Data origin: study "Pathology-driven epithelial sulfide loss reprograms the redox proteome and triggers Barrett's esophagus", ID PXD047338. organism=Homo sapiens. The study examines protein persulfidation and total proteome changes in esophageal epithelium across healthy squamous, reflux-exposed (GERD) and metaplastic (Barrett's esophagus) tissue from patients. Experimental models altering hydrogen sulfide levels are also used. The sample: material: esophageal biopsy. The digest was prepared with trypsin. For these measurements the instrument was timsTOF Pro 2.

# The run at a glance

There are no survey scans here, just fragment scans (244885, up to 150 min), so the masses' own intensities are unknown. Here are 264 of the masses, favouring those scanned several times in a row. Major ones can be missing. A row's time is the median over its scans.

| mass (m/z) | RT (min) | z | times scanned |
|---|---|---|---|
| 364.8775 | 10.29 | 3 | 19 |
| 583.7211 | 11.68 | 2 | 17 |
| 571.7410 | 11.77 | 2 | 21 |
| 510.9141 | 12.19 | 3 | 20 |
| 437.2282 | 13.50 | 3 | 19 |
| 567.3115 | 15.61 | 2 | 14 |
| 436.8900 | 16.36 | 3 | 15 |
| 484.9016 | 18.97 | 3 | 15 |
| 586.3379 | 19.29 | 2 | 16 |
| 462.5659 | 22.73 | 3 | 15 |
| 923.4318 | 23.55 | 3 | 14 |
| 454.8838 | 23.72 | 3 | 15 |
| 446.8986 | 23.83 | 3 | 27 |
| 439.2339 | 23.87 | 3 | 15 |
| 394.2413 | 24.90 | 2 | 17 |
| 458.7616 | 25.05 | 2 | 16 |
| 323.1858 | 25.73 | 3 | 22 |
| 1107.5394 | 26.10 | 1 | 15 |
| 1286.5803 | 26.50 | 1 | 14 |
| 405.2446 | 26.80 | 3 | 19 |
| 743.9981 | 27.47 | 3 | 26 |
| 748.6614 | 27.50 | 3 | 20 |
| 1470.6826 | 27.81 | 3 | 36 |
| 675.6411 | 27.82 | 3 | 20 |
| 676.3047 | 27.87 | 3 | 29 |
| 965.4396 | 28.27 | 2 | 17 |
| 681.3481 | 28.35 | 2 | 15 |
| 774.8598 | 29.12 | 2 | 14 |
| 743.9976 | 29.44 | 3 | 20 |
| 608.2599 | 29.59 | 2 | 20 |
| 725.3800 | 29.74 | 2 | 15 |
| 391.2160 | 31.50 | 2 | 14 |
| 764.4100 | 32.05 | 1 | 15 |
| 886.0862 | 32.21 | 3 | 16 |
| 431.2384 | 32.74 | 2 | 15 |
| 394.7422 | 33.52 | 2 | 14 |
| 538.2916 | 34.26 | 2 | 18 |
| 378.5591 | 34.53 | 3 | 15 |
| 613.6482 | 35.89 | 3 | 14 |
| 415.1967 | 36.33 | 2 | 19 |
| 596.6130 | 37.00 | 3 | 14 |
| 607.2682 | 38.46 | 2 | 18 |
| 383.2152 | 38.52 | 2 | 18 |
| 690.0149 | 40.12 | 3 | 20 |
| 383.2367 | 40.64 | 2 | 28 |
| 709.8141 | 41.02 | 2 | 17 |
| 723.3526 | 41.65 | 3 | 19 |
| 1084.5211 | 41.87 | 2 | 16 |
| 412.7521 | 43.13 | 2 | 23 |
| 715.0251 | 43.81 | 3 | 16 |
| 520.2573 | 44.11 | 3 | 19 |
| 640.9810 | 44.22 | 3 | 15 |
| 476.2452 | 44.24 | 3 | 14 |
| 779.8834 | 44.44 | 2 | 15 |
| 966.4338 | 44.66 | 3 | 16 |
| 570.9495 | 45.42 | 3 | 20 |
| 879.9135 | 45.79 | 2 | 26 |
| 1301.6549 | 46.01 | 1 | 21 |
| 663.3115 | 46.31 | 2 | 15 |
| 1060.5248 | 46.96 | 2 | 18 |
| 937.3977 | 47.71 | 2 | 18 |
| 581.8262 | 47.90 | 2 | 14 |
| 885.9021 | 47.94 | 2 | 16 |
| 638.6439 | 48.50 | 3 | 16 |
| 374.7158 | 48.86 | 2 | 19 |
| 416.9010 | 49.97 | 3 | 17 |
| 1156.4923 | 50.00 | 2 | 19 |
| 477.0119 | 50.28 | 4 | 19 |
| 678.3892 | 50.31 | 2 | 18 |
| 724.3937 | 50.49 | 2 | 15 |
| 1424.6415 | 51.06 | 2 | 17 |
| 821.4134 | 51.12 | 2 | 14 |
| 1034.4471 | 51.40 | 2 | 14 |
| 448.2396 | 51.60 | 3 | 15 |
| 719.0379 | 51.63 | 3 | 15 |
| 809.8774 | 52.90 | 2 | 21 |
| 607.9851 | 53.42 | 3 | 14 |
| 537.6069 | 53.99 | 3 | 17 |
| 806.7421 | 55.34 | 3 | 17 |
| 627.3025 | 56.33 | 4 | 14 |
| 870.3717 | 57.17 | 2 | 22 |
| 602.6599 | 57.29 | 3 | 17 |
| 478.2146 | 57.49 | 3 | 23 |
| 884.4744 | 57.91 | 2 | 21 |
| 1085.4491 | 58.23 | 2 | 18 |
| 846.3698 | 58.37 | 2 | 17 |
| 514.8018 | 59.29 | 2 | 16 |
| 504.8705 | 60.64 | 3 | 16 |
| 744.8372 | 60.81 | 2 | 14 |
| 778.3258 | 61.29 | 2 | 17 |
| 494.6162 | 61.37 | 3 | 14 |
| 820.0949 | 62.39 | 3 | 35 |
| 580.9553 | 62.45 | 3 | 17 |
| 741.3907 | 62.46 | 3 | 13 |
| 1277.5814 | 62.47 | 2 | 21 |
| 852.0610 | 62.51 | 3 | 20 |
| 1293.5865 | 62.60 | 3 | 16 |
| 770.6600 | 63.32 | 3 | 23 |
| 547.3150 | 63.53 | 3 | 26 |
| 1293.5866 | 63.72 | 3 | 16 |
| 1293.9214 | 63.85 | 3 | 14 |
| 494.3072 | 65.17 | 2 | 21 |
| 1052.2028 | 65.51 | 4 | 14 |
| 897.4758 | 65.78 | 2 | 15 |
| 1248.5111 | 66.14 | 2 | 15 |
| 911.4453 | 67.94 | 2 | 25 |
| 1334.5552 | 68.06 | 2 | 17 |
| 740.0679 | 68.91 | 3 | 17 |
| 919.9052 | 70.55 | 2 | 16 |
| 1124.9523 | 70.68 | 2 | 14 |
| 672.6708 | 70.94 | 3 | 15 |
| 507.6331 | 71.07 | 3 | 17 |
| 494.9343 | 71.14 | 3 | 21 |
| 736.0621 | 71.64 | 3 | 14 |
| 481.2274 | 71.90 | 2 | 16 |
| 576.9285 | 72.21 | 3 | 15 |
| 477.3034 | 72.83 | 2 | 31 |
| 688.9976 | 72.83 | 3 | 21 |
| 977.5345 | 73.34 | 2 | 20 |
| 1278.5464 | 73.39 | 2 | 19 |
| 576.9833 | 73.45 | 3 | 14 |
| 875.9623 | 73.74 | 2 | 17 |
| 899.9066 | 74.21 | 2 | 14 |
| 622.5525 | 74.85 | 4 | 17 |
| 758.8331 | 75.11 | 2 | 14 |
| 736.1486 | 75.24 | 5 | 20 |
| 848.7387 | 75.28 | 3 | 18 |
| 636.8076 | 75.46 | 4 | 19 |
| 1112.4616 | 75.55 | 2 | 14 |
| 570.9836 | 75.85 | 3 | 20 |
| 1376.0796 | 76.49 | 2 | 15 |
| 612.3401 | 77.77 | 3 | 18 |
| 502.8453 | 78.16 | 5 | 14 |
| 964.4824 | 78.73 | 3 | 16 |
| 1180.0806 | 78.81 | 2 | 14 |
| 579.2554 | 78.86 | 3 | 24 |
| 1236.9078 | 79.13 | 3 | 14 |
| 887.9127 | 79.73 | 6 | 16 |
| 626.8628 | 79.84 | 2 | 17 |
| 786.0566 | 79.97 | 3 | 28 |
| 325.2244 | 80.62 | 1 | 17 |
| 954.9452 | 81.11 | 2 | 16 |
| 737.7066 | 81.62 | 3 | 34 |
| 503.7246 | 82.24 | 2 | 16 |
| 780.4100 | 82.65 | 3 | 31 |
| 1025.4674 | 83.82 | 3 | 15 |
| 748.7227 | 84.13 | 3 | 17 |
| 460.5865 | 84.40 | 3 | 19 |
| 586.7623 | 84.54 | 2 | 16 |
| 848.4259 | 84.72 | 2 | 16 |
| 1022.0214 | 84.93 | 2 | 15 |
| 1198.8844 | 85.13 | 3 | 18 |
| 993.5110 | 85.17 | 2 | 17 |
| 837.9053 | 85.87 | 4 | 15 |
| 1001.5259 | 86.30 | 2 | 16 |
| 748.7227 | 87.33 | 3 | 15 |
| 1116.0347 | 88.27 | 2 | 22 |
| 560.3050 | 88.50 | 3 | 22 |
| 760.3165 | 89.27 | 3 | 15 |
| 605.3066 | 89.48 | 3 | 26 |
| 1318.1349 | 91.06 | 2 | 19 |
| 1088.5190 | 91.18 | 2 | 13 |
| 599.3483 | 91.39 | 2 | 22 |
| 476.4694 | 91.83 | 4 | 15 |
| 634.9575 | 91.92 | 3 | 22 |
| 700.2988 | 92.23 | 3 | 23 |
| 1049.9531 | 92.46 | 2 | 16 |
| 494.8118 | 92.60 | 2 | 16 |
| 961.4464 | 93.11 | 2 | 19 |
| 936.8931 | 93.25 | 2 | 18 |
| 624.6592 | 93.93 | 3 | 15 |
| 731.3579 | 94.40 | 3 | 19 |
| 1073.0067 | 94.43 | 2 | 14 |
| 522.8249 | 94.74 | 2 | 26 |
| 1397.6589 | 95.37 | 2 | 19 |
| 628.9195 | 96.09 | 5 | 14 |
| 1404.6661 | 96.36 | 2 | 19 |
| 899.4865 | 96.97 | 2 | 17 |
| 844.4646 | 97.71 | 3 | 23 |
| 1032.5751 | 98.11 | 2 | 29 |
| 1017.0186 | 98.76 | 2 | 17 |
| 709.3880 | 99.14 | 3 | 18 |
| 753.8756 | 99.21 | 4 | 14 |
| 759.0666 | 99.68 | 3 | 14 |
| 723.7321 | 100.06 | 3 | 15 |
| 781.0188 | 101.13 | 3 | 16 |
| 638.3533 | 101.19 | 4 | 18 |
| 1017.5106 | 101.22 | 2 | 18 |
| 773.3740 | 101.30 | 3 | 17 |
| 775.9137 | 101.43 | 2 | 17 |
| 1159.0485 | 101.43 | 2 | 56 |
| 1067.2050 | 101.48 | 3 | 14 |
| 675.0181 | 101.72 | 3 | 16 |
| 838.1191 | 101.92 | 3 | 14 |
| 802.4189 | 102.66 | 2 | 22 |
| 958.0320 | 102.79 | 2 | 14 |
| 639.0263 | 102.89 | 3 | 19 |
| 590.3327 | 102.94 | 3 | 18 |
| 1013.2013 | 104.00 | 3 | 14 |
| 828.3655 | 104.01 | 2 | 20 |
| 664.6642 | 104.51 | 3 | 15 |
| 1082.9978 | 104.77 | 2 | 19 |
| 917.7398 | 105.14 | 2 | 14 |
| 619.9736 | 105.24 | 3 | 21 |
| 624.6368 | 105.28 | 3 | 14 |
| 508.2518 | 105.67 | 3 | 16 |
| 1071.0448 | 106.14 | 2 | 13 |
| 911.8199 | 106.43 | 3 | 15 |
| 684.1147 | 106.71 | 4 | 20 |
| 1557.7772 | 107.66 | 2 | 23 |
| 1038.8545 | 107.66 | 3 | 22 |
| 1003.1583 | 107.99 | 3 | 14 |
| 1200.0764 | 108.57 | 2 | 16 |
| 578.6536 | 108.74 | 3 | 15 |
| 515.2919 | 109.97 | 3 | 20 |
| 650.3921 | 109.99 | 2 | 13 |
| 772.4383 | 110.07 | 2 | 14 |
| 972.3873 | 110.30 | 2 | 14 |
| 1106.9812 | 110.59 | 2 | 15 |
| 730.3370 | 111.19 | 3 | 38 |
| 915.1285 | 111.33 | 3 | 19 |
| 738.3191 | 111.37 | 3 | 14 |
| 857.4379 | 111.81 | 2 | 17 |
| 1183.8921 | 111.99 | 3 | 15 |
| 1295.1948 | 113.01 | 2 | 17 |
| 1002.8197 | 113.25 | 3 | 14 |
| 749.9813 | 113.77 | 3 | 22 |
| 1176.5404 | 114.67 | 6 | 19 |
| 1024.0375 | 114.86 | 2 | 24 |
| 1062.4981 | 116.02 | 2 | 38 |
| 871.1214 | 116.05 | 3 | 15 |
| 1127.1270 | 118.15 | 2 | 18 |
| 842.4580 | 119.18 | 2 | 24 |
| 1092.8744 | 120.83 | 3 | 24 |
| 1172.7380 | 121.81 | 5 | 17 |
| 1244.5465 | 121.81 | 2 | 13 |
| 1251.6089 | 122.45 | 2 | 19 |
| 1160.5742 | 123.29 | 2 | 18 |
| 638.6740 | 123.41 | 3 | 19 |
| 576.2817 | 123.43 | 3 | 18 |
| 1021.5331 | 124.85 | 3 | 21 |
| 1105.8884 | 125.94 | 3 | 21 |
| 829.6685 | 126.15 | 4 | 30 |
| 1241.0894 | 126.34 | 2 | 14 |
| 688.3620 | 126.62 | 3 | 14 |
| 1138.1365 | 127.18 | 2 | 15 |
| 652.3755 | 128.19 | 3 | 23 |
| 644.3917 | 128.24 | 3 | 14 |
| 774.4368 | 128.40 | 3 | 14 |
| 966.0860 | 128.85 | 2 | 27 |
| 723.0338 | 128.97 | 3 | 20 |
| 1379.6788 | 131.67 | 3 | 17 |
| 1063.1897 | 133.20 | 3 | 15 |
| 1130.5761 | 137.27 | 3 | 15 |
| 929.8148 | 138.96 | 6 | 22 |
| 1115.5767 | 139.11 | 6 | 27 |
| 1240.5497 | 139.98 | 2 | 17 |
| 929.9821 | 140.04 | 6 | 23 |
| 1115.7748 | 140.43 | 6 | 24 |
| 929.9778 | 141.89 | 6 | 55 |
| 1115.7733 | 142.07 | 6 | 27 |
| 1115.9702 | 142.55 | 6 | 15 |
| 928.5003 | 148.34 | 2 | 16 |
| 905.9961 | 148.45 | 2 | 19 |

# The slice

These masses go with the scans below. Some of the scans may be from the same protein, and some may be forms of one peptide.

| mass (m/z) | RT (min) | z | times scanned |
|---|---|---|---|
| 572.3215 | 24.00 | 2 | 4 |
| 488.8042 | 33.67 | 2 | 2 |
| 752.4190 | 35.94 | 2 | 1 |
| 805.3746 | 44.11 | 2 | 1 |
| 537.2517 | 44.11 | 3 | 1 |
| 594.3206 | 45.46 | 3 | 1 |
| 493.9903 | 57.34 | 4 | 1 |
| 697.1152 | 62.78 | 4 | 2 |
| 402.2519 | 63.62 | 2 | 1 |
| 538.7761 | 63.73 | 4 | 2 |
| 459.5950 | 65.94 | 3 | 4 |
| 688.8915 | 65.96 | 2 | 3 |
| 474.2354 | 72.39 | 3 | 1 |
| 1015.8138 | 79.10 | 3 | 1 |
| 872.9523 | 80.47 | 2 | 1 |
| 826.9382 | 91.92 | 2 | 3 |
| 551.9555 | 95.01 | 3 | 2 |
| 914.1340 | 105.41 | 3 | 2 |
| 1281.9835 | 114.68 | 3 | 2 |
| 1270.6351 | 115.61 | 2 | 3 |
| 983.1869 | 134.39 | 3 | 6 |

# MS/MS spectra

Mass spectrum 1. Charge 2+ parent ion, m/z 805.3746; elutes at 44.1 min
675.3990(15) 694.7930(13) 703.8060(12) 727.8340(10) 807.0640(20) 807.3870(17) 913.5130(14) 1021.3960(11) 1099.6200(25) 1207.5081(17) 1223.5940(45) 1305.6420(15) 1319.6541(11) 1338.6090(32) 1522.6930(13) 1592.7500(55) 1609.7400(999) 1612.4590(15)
Fragment matches: 1223.59 -> y10, 1338.61 -> y11, 1609.74 -> precursor
Peptide candidates:
1. VGDDVEFEVSSDRR (tentative)
From: Cold shock domain-containing protein E1 (CSDE1, O75534), if the peptide is right

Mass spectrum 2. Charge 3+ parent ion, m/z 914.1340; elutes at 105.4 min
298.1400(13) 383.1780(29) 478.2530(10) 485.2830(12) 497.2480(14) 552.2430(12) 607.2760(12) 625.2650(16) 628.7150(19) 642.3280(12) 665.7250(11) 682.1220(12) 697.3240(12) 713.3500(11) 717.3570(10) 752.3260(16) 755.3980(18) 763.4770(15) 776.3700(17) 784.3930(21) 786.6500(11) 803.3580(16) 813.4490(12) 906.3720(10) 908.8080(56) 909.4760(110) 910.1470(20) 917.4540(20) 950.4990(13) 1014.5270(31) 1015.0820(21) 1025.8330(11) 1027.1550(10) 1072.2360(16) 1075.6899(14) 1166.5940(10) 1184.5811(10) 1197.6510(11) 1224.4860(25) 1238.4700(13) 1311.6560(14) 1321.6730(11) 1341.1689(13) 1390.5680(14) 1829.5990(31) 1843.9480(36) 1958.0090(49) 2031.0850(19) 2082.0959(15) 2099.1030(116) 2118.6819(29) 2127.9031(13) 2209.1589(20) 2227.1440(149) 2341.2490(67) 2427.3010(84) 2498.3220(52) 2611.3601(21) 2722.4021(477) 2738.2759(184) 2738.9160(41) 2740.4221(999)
Fragment matches: 1843.95 -> y17, 1014.53 -> y19 2+, 2099.10 -> y20, 2227.14 -> y21, 2427.30 -> y23, 2498.32 -> y24, 642.33 -> b6, 713.35 -> b7, 784.39 -> b8, 1184.58 -> b12, 2209.16 -> b21, 2082.10 -> y20-NH3, 1166.59 -> b12-H2O, 2740.42 -> precursor
Peptide candidates:
1. QNASLQAAITDAEQRGELALKDAQAK (fairly confident)
From: Keratin, type II cytoskeletal 78 (KRT78, Q8N1N4) (or a close relative), a common contaminant

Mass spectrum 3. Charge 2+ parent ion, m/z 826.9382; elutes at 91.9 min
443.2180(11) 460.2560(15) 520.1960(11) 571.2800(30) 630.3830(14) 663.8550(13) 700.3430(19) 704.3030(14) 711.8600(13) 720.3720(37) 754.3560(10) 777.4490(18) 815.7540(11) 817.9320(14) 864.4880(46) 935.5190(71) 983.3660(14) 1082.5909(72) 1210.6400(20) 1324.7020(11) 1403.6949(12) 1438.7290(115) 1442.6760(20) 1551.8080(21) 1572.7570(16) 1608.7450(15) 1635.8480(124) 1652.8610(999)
Fragment matches: 630.38 -> y5, 777.45 -> y6, 864.49 -> y7, 935.52 -> y8, 1082.59 -> y9, 1210.64 -> y10, 1324.70 -> y11, 1438.73 -> y12, 1551.81 -> y13, 443.22 -> b4, 571.28 -> b5, 700.34 -> b6-H2O, 817.93 -> precursor-H2O 2+, 1652.86 -> precursor
Peptide candidates:
1. TLNNQFASFIDKVR (confident)
From: Keratin, type II cytoskeletal 78 (KRT78, Q8N1N4) (or a close relative), a common contaminant

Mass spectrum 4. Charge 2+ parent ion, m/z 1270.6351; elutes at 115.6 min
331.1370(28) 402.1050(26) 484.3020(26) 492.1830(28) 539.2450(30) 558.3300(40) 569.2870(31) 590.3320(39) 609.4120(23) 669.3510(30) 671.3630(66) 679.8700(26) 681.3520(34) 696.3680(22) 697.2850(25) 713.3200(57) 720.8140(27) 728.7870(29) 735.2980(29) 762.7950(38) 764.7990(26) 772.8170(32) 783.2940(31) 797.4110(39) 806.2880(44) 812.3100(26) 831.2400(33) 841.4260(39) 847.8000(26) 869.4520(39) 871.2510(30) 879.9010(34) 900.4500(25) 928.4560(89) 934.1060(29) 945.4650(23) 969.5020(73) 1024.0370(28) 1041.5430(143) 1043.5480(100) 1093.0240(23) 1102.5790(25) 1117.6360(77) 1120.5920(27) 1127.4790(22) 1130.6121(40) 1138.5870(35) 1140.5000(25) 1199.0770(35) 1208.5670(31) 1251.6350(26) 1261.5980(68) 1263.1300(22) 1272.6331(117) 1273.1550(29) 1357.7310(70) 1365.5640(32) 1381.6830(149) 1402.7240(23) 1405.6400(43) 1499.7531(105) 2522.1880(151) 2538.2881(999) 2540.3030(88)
Fragment matches: 1402.72 -> y13, 1499.75 -> y14, 671.36 -> b6, 928.46 -> b8, 1041.54 -> b9, 1138.59 -> b10, 900.45 -> y8-NH3, 1120.59 -> b10-H2O, 2540.30 -> precursor
Peptide candidates:
1. LSVLEEEQLPPGFPSIDM(+15.99)GPQLK (tentative)
From: Receptor-type tyrosine-protein phosphatase F (PTPRF, P10586), if the peptide is right

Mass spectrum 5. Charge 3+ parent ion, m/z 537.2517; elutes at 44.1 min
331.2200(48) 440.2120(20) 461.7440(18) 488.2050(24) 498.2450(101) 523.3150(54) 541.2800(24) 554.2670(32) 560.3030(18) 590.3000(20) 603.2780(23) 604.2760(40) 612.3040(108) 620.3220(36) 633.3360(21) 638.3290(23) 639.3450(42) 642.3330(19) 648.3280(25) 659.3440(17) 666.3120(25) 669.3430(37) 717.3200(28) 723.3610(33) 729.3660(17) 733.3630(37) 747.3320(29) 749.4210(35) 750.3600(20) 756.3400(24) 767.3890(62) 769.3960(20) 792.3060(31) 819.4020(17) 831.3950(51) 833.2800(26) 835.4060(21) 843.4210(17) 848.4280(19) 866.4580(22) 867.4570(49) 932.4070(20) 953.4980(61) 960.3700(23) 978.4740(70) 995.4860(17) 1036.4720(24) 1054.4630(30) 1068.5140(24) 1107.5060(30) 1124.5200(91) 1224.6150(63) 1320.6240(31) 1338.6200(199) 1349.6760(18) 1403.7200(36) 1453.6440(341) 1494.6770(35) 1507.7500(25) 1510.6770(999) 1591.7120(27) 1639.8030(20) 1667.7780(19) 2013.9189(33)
Fragment matches: 331.22 -> y2, 620.32 -> y5, 848.43 -> y7, 995.49 -> y8, 498.25 -> y8 2+, 1124.52 -> y9, 612.30 -> y10 2+, 1338.62 -> y11, 1453.64 -> y12, 1510.68 -> y13, 603.28 -> y5-NH3, 831.40 -> y7-NH3, 978.47 -> y8-NH3, 1107.51 -> y9-NH3, 554.27 -> y9-NH3 2+, 1320.62 -> y11-H2O, 747.33 -> y13-NH3 2+
Peptide candidates:
1. VGDDVEFEVSSDRR (confident)
From: Cold shock domain-containing protein E1 (CSDE1, O75534)
Apparently also in the isolation window: LQSELKTM(+15.99)QDSVEDFKTK (4+), giving 767.39 -> y6, 866.46 -> y7, 953.50 -> y8, 1068.51 -> y9

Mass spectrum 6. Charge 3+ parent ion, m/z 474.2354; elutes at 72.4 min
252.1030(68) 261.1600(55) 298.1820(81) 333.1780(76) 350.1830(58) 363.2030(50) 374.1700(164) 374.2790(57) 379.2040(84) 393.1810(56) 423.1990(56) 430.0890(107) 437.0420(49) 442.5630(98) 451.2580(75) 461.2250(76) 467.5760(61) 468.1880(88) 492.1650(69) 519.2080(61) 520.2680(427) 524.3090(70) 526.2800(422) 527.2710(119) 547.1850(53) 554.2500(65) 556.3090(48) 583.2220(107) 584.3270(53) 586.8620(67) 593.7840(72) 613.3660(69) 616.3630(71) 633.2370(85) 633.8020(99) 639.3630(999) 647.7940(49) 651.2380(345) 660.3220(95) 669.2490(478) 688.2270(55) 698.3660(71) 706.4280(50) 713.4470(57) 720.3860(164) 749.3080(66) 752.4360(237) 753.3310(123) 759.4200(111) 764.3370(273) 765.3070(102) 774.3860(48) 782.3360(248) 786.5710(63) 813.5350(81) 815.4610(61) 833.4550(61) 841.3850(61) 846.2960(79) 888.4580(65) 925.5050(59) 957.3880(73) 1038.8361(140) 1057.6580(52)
Fragment matches: 379.20 -> y3, 526.28 -> y4, 639.36 -> y5, 752.44 -> y6, 252.10 -> b2, 468.19 -> b4, 669.25 -> b6, 782.34 -> b7, 633.80 -> y11-NH3 2+, 651.24 -> b6-H2O, 764.34 -> b7-H2O, 765.31 -> b7-NH3, 261.16 -> int(LF)
Peptide candidates:
1. HNESNSILFFGR (fairly confident)
From: Serpin B13 (SERPINB13, Q9UIV8)

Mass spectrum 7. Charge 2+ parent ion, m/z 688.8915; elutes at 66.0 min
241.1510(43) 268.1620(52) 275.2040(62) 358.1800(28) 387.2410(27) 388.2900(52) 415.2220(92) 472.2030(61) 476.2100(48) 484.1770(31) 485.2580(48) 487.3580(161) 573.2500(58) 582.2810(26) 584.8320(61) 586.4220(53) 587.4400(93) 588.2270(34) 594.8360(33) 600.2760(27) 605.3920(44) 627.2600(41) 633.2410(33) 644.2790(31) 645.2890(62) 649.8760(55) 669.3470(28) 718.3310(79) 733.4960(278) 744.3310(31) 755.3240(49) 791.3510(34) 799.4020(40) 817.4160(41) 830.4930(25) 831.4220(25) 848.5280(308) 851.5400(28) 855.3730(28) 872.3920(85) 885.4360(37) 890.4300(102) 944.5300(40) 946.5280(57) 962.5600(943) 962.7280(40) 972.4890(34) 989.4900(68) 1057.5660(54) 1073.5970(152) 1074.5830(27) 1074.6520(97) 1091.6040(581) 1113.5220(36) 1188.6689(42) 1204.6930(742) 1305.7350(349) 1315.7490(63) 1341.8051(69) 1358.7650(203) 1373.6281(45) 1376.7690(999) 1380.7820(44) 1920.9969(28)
Fragment matches: 275.20 -> y2, 388.29 -> y3, 487.36 -> y4, 586.42 -> y5, 733.50 -> y6, 848.53 -> y7, 962.56 -> y8, 1091.60 -> y9, 1204.69 -> y10, 1305.74 -> y11, 415.22 -> b4, 644.28 -> b6, 791.35 -> b7, 890.43 -> b8, 989.49 -> b9, 1073.60 -> y9-H2O, 1074.58 -> y9-NH3, 268.16 -> b3-H2O, 627.26 -> b6-NH3, 1376.77 -> precursor, 472.20 -> int(LEND), 476.21 -> int(NDFV)
Peptide candidates:
1. ATLENDFVVLKK (confident)
From: Keratin, type II cytoskeletal 78 (KRT78, Q8N1N4) (or a close relative), a common contaminant

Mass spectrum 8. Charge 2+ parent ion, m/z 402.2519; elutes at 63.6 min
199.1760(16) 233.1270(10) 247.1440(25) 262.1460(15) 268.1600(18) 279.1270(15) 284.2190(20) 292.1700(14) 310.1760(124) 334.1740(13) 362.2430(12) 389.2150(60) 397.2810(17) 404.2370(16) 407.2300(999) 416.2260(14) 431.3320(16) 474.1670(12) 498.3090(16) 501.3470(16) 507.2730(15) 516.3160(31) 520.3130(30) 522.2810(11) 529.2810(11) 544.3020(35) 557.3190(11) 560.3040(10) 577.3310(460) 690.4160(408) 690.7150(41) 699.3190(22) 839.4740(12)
Fragment matches: 310.18 -> y2, 407.23 -> y3, 520.31 -> y4, 577.33 -> y5, 690.42 -> y6, 397.28 -> b4, 389.22 -> y3-H2O, 560.30 -> y5-NH3
Peptide candidates:
1. ILGIPYK (confident)
From: Serpin B13 (SERPINB13, Q9UIV8)

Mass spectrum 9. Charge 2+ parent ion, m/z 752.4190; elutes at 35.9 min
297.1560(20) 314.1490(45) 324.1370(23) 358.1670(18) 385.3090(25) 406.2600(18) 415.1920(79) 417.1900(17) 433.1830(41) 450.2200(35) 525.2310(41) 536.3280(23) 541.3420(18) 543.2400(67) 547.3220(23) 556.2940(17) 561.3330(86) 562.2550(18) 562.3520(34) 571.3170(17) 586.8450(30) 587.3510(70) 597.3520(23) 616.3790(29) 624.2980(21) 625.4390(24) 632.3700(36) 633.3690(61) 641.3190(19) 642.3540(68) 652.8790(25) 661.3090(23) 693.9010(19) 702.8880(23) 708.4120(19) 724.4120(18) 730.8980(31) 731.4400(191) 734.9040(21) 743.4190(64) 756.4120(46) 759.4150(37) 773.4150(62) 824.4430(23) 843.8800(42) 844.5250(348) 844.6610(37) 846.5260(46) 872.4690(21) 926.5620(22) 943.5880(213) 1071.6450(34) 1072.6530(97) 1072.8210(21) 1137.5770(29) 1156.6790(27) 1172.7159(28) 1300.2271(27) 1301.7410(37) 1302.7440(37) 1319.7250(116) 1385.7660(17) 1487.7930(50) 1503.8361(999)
Fragment matches: 561.33 -> y5, 632.37 -> y6, 731.44 -> y7, 844.53 -> y8, 943.59 -> y9, 1071.65 -> y10, 536.33 -> y10 2+, 586.85 -> y11 2+, 1301.74 -> y12, 872.47 -> b8, 926.56 -> y9-NH3, 1385.77 -> y13-NH3, 543.24 -> b5-H2O, 743.42 -> precursor-H2O 2+, 1503.84 -> precursor, 1302.74 -> y12 13C
Peptide candidates:
1. TTETQVLVASAQKK (confident)
From: Histidine--tRNA ligase, cytoplasmic (HARS1, P12081)

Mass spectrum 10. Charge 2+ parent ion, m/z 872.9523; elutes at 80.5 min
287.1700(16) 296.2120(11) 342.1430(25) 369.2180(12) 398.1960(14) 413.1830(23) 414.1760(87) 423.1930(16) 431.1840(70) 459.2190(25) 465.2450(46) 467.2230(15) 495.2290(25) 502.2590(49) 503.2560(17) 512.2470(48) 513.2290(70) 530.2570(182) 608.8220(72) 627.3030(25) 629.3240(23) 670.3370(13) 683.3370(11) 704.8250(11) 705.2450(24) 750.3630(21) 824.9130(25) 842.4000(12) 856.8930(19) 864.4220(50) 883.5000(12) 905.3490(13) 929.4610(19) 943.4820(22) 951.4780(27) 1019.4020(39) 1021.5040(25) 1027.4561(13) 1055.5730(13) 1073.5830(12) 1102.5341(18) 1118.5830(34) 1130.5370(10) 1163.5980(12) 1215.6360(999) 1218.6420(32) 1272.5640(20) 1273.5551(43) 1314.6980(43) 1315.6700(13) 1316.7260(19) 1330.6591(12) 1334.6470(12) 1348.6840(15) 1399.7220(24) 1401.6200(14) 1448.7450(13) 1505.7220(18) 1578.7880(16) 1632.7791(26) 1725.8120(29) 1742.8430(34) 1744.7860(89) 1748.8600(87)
Fragment matches: 1118.58 -> y10, 1215.64 -> y11, 1314.70 -> y12, 431.18 -> b5, 530.26 -> b6, 627.30 -> b7, 502.26 -> y9-H2O 2+, 342.14 -> b4-H2O, 413.18 -> b5-H2O, 512.25 -> b6-H2O, 513.23 -> b6-NH3, 864.42 -> precursor-NH3 2+
Peptide candidates:
1. ASNSAVPPATVEAFVER (doubtful)
From: Calcium-activated chloride channel regulator 2 (CLCA2, Q9UQC9), if the peptide is right

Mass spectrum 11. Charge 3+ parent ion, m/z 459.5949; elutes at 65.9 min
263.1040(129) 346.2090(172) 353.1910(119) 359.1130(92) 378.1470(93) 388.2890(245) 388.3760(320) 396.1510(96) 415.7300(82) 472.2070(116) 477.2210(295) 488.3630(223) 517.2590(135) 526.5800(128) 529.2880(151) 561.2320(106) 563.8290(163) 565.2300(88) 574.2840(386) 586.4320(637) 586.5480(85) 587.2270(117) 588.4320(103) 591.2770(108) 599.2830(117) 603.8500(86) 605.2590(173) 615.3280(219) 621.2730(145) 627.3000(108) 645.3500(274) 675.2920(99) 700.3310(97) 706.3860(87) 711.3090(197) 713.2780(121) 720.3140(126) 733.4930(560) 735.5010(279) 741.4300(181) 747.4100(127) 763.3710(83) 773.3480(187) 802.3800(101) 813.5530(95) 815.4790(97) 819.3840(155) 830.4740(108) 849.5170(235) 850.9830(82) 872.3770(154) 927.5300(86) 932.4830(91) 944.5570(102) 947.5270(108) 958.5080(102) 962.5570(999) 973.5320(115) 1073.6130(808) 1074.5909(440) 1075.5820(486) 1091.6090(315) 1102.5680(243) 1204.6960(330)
The same neutral mass as scan 7, at another charge and at about the same time. The peaks in common include scan 7's y3, y5, y6, y8, y9 and y10.
Fragment matches: 388.29 -> y3, 586.43 -> y5, 733.49 -> y6, 962.56 -> y8, 1091.61 -> y9, 1204.70 -> y10, 1102.57 -> b10, 944.56 -> y8-H2O, 1073.61 -> y9-H2O, 1074.59 -> y9-NH3, 773.35 -> b7-H2O, 346.21 -> int(FVV)
Peptide candidates:
1. ATLENDFVVLKK (confident)
From: Keratin, type II cytoskeletal 78 (KRT78, Q8N1N4) (or a close relative), a common contaminant

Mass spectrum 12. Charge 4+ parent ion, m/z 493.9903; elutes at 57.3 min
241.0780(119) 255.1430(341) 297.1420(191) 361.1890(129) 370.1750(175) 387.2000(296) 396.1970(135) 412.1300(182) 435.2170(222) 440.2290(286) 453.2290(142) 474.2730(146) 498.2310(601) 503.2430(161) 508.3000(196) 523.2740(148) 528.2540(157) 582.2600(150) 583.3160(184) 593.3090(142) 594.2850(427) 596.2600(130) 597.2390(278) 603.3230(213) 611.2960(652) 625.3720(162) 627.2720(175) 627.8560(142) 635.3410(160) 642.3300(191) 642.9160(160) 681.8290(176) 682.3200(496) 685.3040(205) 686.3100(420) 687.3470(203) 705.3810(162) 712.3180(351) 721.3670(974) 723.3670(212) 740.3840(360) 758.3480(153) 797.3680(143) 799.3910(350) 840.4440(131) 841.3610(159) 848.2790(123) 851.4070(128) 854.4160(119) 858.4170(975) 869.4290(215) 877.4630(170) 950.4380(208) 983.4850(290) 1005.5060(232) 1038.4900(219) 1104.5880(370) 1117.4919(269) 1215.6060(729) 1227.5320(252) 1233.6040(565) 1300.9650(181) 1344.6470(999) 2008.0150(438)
Fragment matches: 721.37 -> y6, 361.19 -> y6 2+, 858.42 -> y7, 1005.51 -> y8, 1104.59 -> y9, 1233.60 -> y10, 681.83 -> y11 2+, 370.18 -> b5, 498.23 -> b6, 1215.61 -> y10-H2O, 1344.65 -> y11-H2O, 593.31 -> b7-H2O, 594.29 -> b7-NH3, 854.42 -> b16-H2O 2+
Peptide candidates:
1. GAT(-18.01)ASQLEEVFHSEKETK (doubtful)
2. GATAS(-18.01)QLEEVFHSEKETK (doubtful)
The doubt is over which residue is modified.
From: Serpin B13 (SERPINB13, Q9UIV8), if the peptide is right

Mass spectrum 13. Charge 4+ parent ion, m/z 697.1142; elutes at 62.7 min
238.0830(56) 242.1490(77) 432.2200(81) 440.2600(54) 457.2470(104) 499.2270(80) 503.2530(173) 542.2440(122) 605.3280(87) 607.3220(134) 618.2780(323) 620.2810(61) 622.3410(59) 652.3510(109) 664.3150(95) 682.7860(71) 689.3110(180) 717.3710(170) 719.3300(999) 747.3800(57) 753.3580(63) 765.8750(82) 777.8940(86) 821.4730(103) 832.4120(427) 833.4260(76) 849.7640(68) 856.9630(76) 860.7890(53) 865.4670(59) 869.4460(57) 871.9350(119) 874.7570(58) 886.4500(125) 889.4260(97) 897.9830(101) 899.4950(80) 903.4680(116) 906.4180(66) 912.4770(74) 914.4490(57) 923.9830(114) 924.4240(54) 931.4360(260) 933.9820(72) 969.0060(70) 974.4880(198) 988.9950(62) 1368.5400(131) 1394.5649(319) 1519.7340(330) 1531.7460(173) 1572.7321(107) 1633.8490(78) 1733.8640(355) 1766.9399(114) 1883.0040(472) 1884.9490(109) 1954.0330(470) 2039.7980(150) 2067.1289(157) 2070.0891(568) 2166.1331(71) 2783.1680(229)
Fragment matches: 432.22 -> y3, 503.25 -> y4, 618.28 -> y5, 719.33 -> y6, 832.41 -> y7, 903.47 -> y8, 974.49 -> y9, 242.15 -> b2, 457.25 -> b4, 914.45 -> b8, 1883.00 -> b17, 1954.03 -> b18, 2067.13 -> b19, 897.98 -> b16-NH3 2+, 969.01 -> b18-NH3 2+
Peptide candidates:
1. LQSQTENLKKQNASLQAAITDAEQR (fairly confident)
From: Keratin, type II cytoskeletal 78 (KRT78, Q8N1N4) (or a close relative), a common contaminant

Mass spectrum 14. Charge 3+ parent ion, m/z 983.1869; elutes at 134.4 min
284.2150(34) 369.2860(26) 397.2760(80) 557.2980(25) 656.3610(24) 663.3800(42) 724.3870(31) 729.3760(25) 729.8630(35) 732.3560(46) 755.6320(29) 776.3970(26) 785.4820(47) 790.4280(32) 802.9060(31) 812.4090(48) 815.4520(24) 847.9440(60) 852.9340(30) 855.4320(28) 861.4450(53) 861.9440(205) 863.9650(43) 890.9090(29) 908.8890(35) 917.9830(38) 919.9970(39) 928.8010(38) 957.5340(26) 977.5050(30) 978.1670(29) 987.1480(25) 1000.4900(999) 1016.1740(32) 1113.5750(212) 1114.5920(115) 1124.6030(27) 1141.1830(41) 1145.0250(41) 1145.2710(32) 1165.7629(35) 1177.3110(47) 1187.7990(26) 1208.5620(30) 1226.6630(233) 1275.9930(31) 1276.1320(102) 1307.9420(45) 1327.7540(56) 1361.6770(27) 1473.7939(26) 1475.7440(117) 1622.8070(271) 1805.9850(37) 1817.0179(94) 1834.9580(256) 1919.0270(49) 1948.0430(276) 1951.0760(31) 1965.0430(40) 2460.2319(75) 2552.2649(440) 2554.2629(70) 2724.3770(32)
Fragment matches: 1000.49 -> y9, 1113.58 -> y10, 557.30 -> y10 2+, 1226.66 -> y11, 1276.13 -> y22 2+, 397.28 -> b4, 785.48 -> b7, 1475.74 -> b13, 1622.81 -> b14, 861.45 -> b15 2+, 1834.96 -> b16, 917.98 -> b16 2+, 1948.04 -> b17, 656.36 -> y6-H2O, 729.38 -> b13-H2O 2+, 729.86 -> b13-NH3 2+, 802.91 -> b14-H2O 2+, 852.93 -> b15-NH3 2+, 369.29 -> a4, 977.51 -> precursor-NH3 3+
Peptide candidates:
1. ILGIPYKNNDLSM(+15.99)FVLLPNDIDGLEK (fairly confident)
From: Serpin B13 (SERPINB13, Q9UIV8)

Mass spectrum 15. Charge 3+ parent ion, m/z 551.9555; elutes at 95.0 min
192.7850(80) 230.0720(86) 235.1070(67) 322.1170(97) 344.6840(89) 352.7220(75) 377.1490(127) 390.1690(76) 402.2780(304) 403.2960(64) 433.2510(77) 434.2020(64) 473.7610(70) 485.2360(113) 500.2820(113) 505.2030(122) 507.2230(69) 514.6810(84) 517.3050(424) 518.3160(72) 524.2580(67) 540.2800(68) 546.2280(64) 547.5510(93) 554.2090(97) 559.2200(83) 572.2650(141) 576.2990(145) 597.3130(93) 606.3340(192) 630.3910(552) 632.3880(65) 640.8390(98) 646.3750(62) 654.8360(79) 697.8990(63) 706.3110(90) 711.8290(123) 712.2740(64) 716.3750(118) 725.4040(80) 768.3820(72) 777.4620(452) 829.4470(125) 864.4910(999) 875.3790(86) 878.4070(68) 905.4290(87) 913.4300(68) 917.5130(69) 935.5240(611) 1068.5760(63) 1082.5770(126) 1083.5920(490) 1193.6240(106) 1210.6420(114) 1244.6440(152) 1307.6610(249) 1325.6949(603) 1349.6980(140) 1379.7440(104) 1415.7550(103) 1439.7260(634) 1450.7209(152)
Compared with scan 3, this peptide measures about 0.98 Da heavier. Recurring here: scan 3's y5, y6, y7, y8 and y10. Moved by the same mass: scan 3's b5 to 572.27, y12 to 1439.73.
Fragment matches: 402.28 -> y3, 517.31 -> y4, 630.39 -> y5, 777.46 -> y6, 864.49 -> y7, 935.52 -> y8, 1210.64 -> y10, 1439.73 -> y12, 572.27 -> b5, 500.28 -> y4-NH3, 917.51 -> y8-H2O, 1193.62 -> y10-NH3, 597.31 -> y10-NH3 2+, 1307.66 -> y11-NH3, 768.38 -> y13-NH3 2+, 235.11 -> int(SF), 434.20 -> int(QFAS), 505.20 -> int(N(+0.98)NQF)
Peptide candidates:
1. TLN(+0.98)NQFASFIDKVR (tentative)
2. TLNN(+0.98)QFASFIDKVR (doubtful)
3. TLNNQ(+0.98)FASFIDKVR (doubtful)
The doubt is over which residue is modified.
From: Keratin, type II cytoskeletal 78 (KRT78, Q8N1N4) (or a close relative), a common contaminant

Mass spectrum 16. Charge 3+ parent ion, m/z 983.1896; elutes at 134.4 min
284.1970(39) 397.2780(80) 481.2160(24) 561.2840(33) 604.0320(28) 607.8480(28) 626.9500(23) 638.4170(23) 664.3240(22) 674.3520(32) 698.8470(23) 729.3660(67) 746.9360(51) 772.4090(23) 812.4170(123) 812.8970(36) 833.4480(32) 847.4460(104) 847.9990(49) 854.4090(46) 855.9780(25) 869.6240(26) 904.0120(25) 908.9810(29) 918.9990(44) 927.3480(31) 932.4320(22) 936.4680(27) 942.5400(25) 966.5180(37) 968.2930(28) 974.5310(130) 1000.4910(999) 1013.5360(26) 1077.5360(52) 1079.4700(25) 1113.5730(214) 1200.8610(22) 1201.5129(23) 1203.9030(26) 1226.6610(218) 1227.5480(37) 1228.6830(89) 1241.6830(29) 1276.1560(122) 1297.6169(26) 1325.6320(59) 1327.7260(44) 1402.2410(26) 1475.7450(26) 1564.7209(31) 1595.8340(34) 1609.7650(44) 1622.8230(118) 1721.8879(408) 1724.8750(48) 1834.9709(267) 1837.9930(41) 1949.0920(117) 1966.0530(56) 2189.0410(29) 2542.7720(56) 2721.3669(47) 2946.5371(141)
The same precursor as scan 14 and at about the same time. Recurring here: that scan's b4, b13, b14, b16, y9, y10 and y11.
Fragment matches: 561.28 -> y5, 1000.49 -> y9, 1113.57 -> y10, 1226.66 -> y11, 2721.37 -> y24, 284.20 -> b3, 397.28 -> b4, 1241.68 -> b11, 1475.75 -> b13, 1622.82 -> b14, 1721.89 -> b15, 1834.97 -> b16, 974.53 -> b17 2+, 729.37 -> b13-H2O 2+, 908.98 -> b16-H2O 2+
Peptide candidates:
1. ILGIPYKNNDLSM(+15.99)FVLLPNDIDGLEK (fairly confident)
From: Serpin B13 (SERPINB13, Q9UIV8)

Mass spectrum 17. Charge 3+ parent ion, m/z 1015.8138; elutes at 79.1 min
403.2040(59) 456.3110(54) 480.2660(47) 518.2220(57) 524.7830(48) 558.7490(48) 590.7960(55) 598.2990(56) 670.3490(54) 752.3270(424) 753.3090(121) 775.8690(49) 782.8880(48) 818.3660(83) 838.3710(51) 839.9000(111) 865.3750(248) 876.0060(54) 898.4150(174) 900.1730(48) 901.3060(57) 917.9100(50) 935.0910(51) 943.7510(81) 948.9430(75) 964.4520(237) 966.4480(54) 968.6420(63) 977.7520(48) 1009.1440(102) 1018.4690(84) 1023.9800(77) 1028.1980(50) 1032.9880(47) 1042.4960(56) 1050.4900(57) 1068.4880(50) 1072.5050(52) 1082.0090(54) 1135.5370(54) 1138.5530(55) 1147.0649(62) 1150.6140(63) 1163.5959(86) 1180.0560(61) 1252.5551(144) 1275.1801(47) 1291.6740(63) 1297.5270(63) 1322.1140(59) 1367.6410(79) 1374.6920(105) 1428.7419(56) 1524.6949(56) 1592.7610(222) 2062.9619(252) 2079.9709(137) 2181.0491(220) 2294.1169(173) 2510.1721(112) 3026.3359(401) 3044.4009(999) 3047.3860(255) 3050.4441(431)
Fragment matches: 403.20 -> y3, 518.22 -> y4, 865.38 -> y7, 964.45 -> y8, 1524.69 -> y14, 752.33 -> b6, 1050.49 -> b9, 839.90 -> b15 2+, 1147.06 -> b21 2+, 818.37 -> y15-NH3 2+, 1374.69 -> b12-H2O, 2062.96 -> b19-H2O, 1082.01 -> b20-NH3 2+, 1138.55 -> b21-NH3 2+, 2510.17 -> b23-NH3, 3044.40 -> precursor
Peptide candidates:
1. HLNEEELGQLQTQASDTSVVLSM(+15.99)DNNR isolated at M+1 (leaning)
From: Keratin, type II cytoskeletal 78 (KRT78, Q8N1N4) (or a close relative), a common contaminant, if the peptide is right

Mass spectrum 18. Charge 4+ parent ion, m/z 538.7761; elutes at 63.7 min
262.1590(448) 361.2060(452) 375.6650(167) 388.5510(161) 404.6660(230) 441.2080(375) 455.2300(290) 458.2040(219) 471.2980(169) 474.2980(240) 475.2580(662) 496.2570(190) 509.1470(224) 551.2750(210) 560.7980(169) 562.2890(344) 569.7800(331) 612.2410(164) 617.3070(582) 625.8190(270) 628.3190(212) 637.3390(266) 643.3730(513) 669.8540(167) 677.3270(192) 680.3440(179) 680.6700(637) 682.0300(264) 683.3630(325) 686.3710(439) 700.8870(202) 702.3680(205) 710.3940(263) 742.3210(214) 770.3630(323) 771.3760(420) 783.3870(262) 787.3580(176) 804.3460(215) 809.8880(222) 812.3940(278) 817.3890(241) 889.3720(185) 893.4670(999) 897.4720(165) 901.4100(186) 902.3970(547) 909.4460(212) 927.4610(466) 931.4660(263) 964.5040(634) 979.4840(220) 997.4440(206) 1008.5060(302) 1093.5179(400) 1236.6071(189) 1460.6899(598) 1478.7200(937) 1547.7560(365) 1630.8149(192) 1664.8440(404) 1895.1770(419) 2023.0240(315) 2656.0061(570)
Fragment matches: 475.26 -> y4, 562.29 -> y5, 771.38 -> b6, 560.80 -> b9 2+, 787.36 -> y7-NH3, 901.41 -> y8-H2O, 902.40 -> y8-NH3
Peptide candidates:
1. IPPYHYIHVLDQNSNVSR (fairly confident)
From: Major vault protein (MVP, Q14764)

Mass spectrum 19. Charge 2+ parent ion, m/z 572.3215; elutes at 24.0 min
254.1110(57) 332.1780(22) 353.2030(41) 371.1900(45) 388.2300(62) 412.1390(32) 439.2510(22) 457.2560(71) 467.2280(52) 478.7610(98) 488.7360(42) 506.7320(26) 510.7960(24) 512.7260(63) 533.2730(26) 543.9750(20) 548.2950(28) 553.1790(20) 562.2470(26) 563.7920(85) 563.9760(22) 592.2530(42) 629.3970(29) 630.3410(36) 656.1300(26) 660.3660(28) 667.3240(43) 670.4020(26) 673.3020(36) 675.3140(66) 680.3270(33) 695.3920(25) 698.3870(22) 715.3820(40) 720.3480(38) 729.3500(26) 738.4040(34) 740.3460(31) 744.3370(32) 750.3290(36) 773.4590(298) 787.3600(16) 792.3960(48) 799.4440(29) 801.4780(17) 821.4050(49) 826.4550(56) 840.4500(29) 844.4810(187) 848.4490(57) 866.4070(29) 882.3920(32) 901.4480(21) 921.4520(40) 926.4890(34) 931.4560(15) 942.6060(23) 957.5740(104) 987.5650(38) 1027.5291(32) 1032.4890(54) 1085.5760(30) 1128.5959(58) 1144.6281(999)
Fragment matches: 660.37 -> y6, 773.46 -> y7, 844.48 -> y8, 957.57 -> y9, 371.19 -> b4, 926.49 -> b9
Peptide candidates:
1. GELALKDAQAK (confident)
From: Keratin, type II cytoskeletal 78 (KRT78, Q8N1N4) (or a close relative), a common contaminant

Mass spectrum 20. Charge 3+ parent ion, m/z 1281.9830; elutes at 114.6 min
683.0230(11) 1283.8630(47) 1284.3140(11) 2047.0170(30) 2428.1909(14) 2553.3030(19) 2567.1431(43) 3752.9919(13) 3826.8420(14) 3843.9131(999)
Fragment matches: 2428.19 -> b24
Peptide candidates:
1. LGQRPLSQPAGISTNPFM(+15.99)TGPSSSPFASKPPTTNPFL (tentative)
From: Arf-GAP domain and FG repeat-containing protein 2 (AGFG2, O95081), if the peptide is right

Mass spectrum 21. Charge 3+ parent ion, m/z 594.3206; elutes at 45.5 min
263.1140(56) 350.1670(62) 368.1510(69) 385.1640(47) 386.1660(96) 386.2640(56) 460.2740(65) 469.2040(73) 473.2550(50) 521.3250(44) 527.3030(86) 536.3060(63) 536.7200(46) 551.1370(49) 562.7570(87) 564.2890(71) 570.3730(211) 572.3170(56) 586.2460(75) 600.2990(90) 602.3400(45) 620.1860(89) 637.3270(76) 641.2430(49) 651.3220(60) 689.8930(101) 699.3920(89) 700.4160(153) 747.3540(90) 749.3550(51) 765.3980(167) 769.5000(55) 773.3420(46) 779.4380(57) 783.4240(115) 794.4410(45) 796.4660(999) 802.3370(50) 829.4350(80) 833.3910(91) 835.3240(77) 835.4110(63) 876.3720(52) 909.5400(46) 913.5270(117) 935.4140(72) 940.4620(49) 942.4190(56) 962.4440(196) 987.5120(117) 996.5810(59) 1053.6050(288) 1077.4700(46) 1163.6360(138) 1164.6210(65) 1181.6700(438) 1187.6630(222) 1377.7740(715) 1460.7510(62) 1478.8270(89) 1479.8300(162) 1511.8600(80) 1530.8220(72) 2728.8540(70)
Fragment matches: 570.37 -> y5, 796.47 -> y7, 909.54 -> y8, 996.58 -> y9, 1053.61 -> y10, 527.30 -> y10 2+, 1181.67 -> y11, 1377.77 -> y13, 1478.83 -> y14, 783.42 -> y15 2+, 600.30 -> b7, 779.44 -> y7-NH3, 1163.64 -> y11-H2O, 1164.62 -> y11-NH3, 386.17 -> b5-H2O
Peptide candidates:
1. GSASTPVQGSIPEGKPLR (confident)
From: Arf-GAP domain and FG repeat-containing protein 2 (AGFG2, O95081)

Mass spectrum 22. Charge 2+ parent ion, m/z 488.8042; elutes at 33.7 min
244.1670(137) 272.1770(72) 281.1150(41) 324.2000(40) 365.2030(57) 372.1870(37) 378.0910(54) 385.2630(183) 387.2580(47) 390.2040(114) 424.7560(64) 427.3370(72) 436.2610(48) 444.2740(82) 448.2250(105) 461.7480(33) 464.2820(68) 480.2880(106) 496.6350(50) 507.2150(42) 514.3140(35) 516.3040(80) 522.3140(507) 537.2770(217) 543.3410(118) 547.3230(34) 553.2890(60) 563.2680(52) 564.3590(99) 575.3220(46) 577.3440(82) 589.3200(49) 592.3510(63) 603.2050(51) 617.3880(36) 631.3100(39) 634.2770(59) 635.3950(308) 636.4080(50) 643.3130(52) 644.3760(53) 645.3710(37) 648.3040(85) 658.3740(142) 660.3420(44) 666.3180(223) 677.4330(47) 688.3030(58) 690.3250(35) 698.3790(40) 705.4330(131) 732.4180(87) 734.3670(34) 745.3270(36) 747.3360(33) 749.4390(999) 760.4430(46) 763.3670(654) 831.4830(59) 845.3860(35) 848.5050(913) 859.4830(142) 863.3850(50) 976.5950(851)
Fragment matches: 272.18 -> y2, 385.26 -> y3, 522.31 -> y4, 635.40 -> y5, 749.44 -> y6, 848.51 -> y7, 424.76 -> y7 2+, 592.35 -> b5, 705.43 -> b6, 732.42 -> y6-NH3, 831.48 -> y7-NH3, 324.20 -> b3-H2O, 575.32 -> b5-NH3, 564.36 -> a5, 480.29 -> precursor-NH3 2+, 976.60 -> precursor
Peptide candidates:
1. KVNLHLPR (confident)
From: Serpin B13 (SERPINB13, Q9UIV8)

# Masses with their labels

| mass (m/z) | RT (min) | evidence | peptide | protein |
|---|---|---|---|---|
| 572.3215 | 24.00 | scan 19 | GELALKDAQAK | KRT78 (or a close relative), a contaminant |
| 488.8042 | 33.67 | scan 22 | KVNLHLPR | SERPINB13 |
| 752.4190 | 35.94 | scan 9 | TTETQVLVASAQKK | HARS1 |
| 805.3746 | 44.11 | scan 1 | VGDDVEFEVSSDRR (uncertain) | CSDE1, if the peptide is right |
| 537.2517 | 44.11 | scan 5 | VGDDVEFEVSSDRR | CSDE1 |
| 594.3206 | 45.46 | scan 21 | GSASTPVQGSIPEGKPLR | AGFG2 |
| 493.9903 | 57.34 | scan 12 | GAT(-18.01)ASQLEEVFHSEKETK (only a guess) | SERPINB13, if the peptide is right |
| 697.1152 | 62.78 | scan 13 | LQSQTENLKKQNASLQAAITDAEQR | KRT78 (or a close relative), a contaminant |
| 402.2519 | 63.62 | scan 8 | ILGIPYK | SERPINB13 |
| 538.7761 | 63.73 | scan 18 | IPPYHYIHVLDQNSNVSR | MVP |
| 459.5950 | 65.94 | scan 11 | ATLENDFVVLKK | KRT78 (or a close relative), a contaminant |
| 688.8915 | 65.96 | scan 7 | ATLENDFVVLKK | KRT78 (or a close relative), a contaminant |
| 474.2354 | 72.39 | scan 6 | HNESNSILFFGR | SERPINB13 |
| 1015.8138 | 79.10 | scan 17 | HLNEEELGQLQTQASDTSVVLSM(+15.99)DNNR isolated at M+1 (uncertain) | KRT78 (or a close relative), a contaminant, if the peptide is right |
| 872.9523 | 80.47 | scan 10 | ASNSAVPPATVEAFVER (only a guess) | CLCA2, if the peptide is right |
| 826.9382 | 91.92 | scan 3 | TLNNQFASFIDKVR | KRT78 (or a close relative), a contaminant |
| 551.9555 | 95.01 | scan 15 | TLN(+0.98)NQFASFIDKVR (site uncertain) | KRT78 (or a close relative), a contaminant |
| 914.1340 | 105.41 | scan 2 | QNASLQAAITDAEQRGELALKDAQAK | KRT78 (or a close relative), a contaminant |
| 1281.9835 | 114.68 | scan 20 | LGQRPLSQPAGISTNPFM(+15.99)TGPSSSPFASKPPTTNPFL (uncertain) | AGFG2, if the peptide is right |
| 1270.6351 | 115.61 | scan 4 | LSVLEEEQLPPGFPSIDM(+15.99)GPQLK (uncertain) | PTPRF, if the peptide is right |
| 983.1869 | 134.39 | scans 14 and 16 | ILGIPYKNNDLSM(+15.99)FVLLPNDIDGLEK | SERPINB13 |

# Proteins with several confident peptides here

- Scans 2, 3, 7, 11, 13, 15 and 19: 5 peptides of Keratin, type II cytoskeletal 78 (KRT78, Q8N1N4), a common contaminant. These scans cover residues 117-130, 209-220 and 339-374 of its 520 residues. Scan 17 may belong here too.
- Scans 6, 8, 14, 16 and 22: 4 peptides of Serpin B13 (SERPINB13, Q9UIV8). These scans cover residues 232-257, 280-287 and 376-387 of its 391 residues. Scan 12 may belong here too.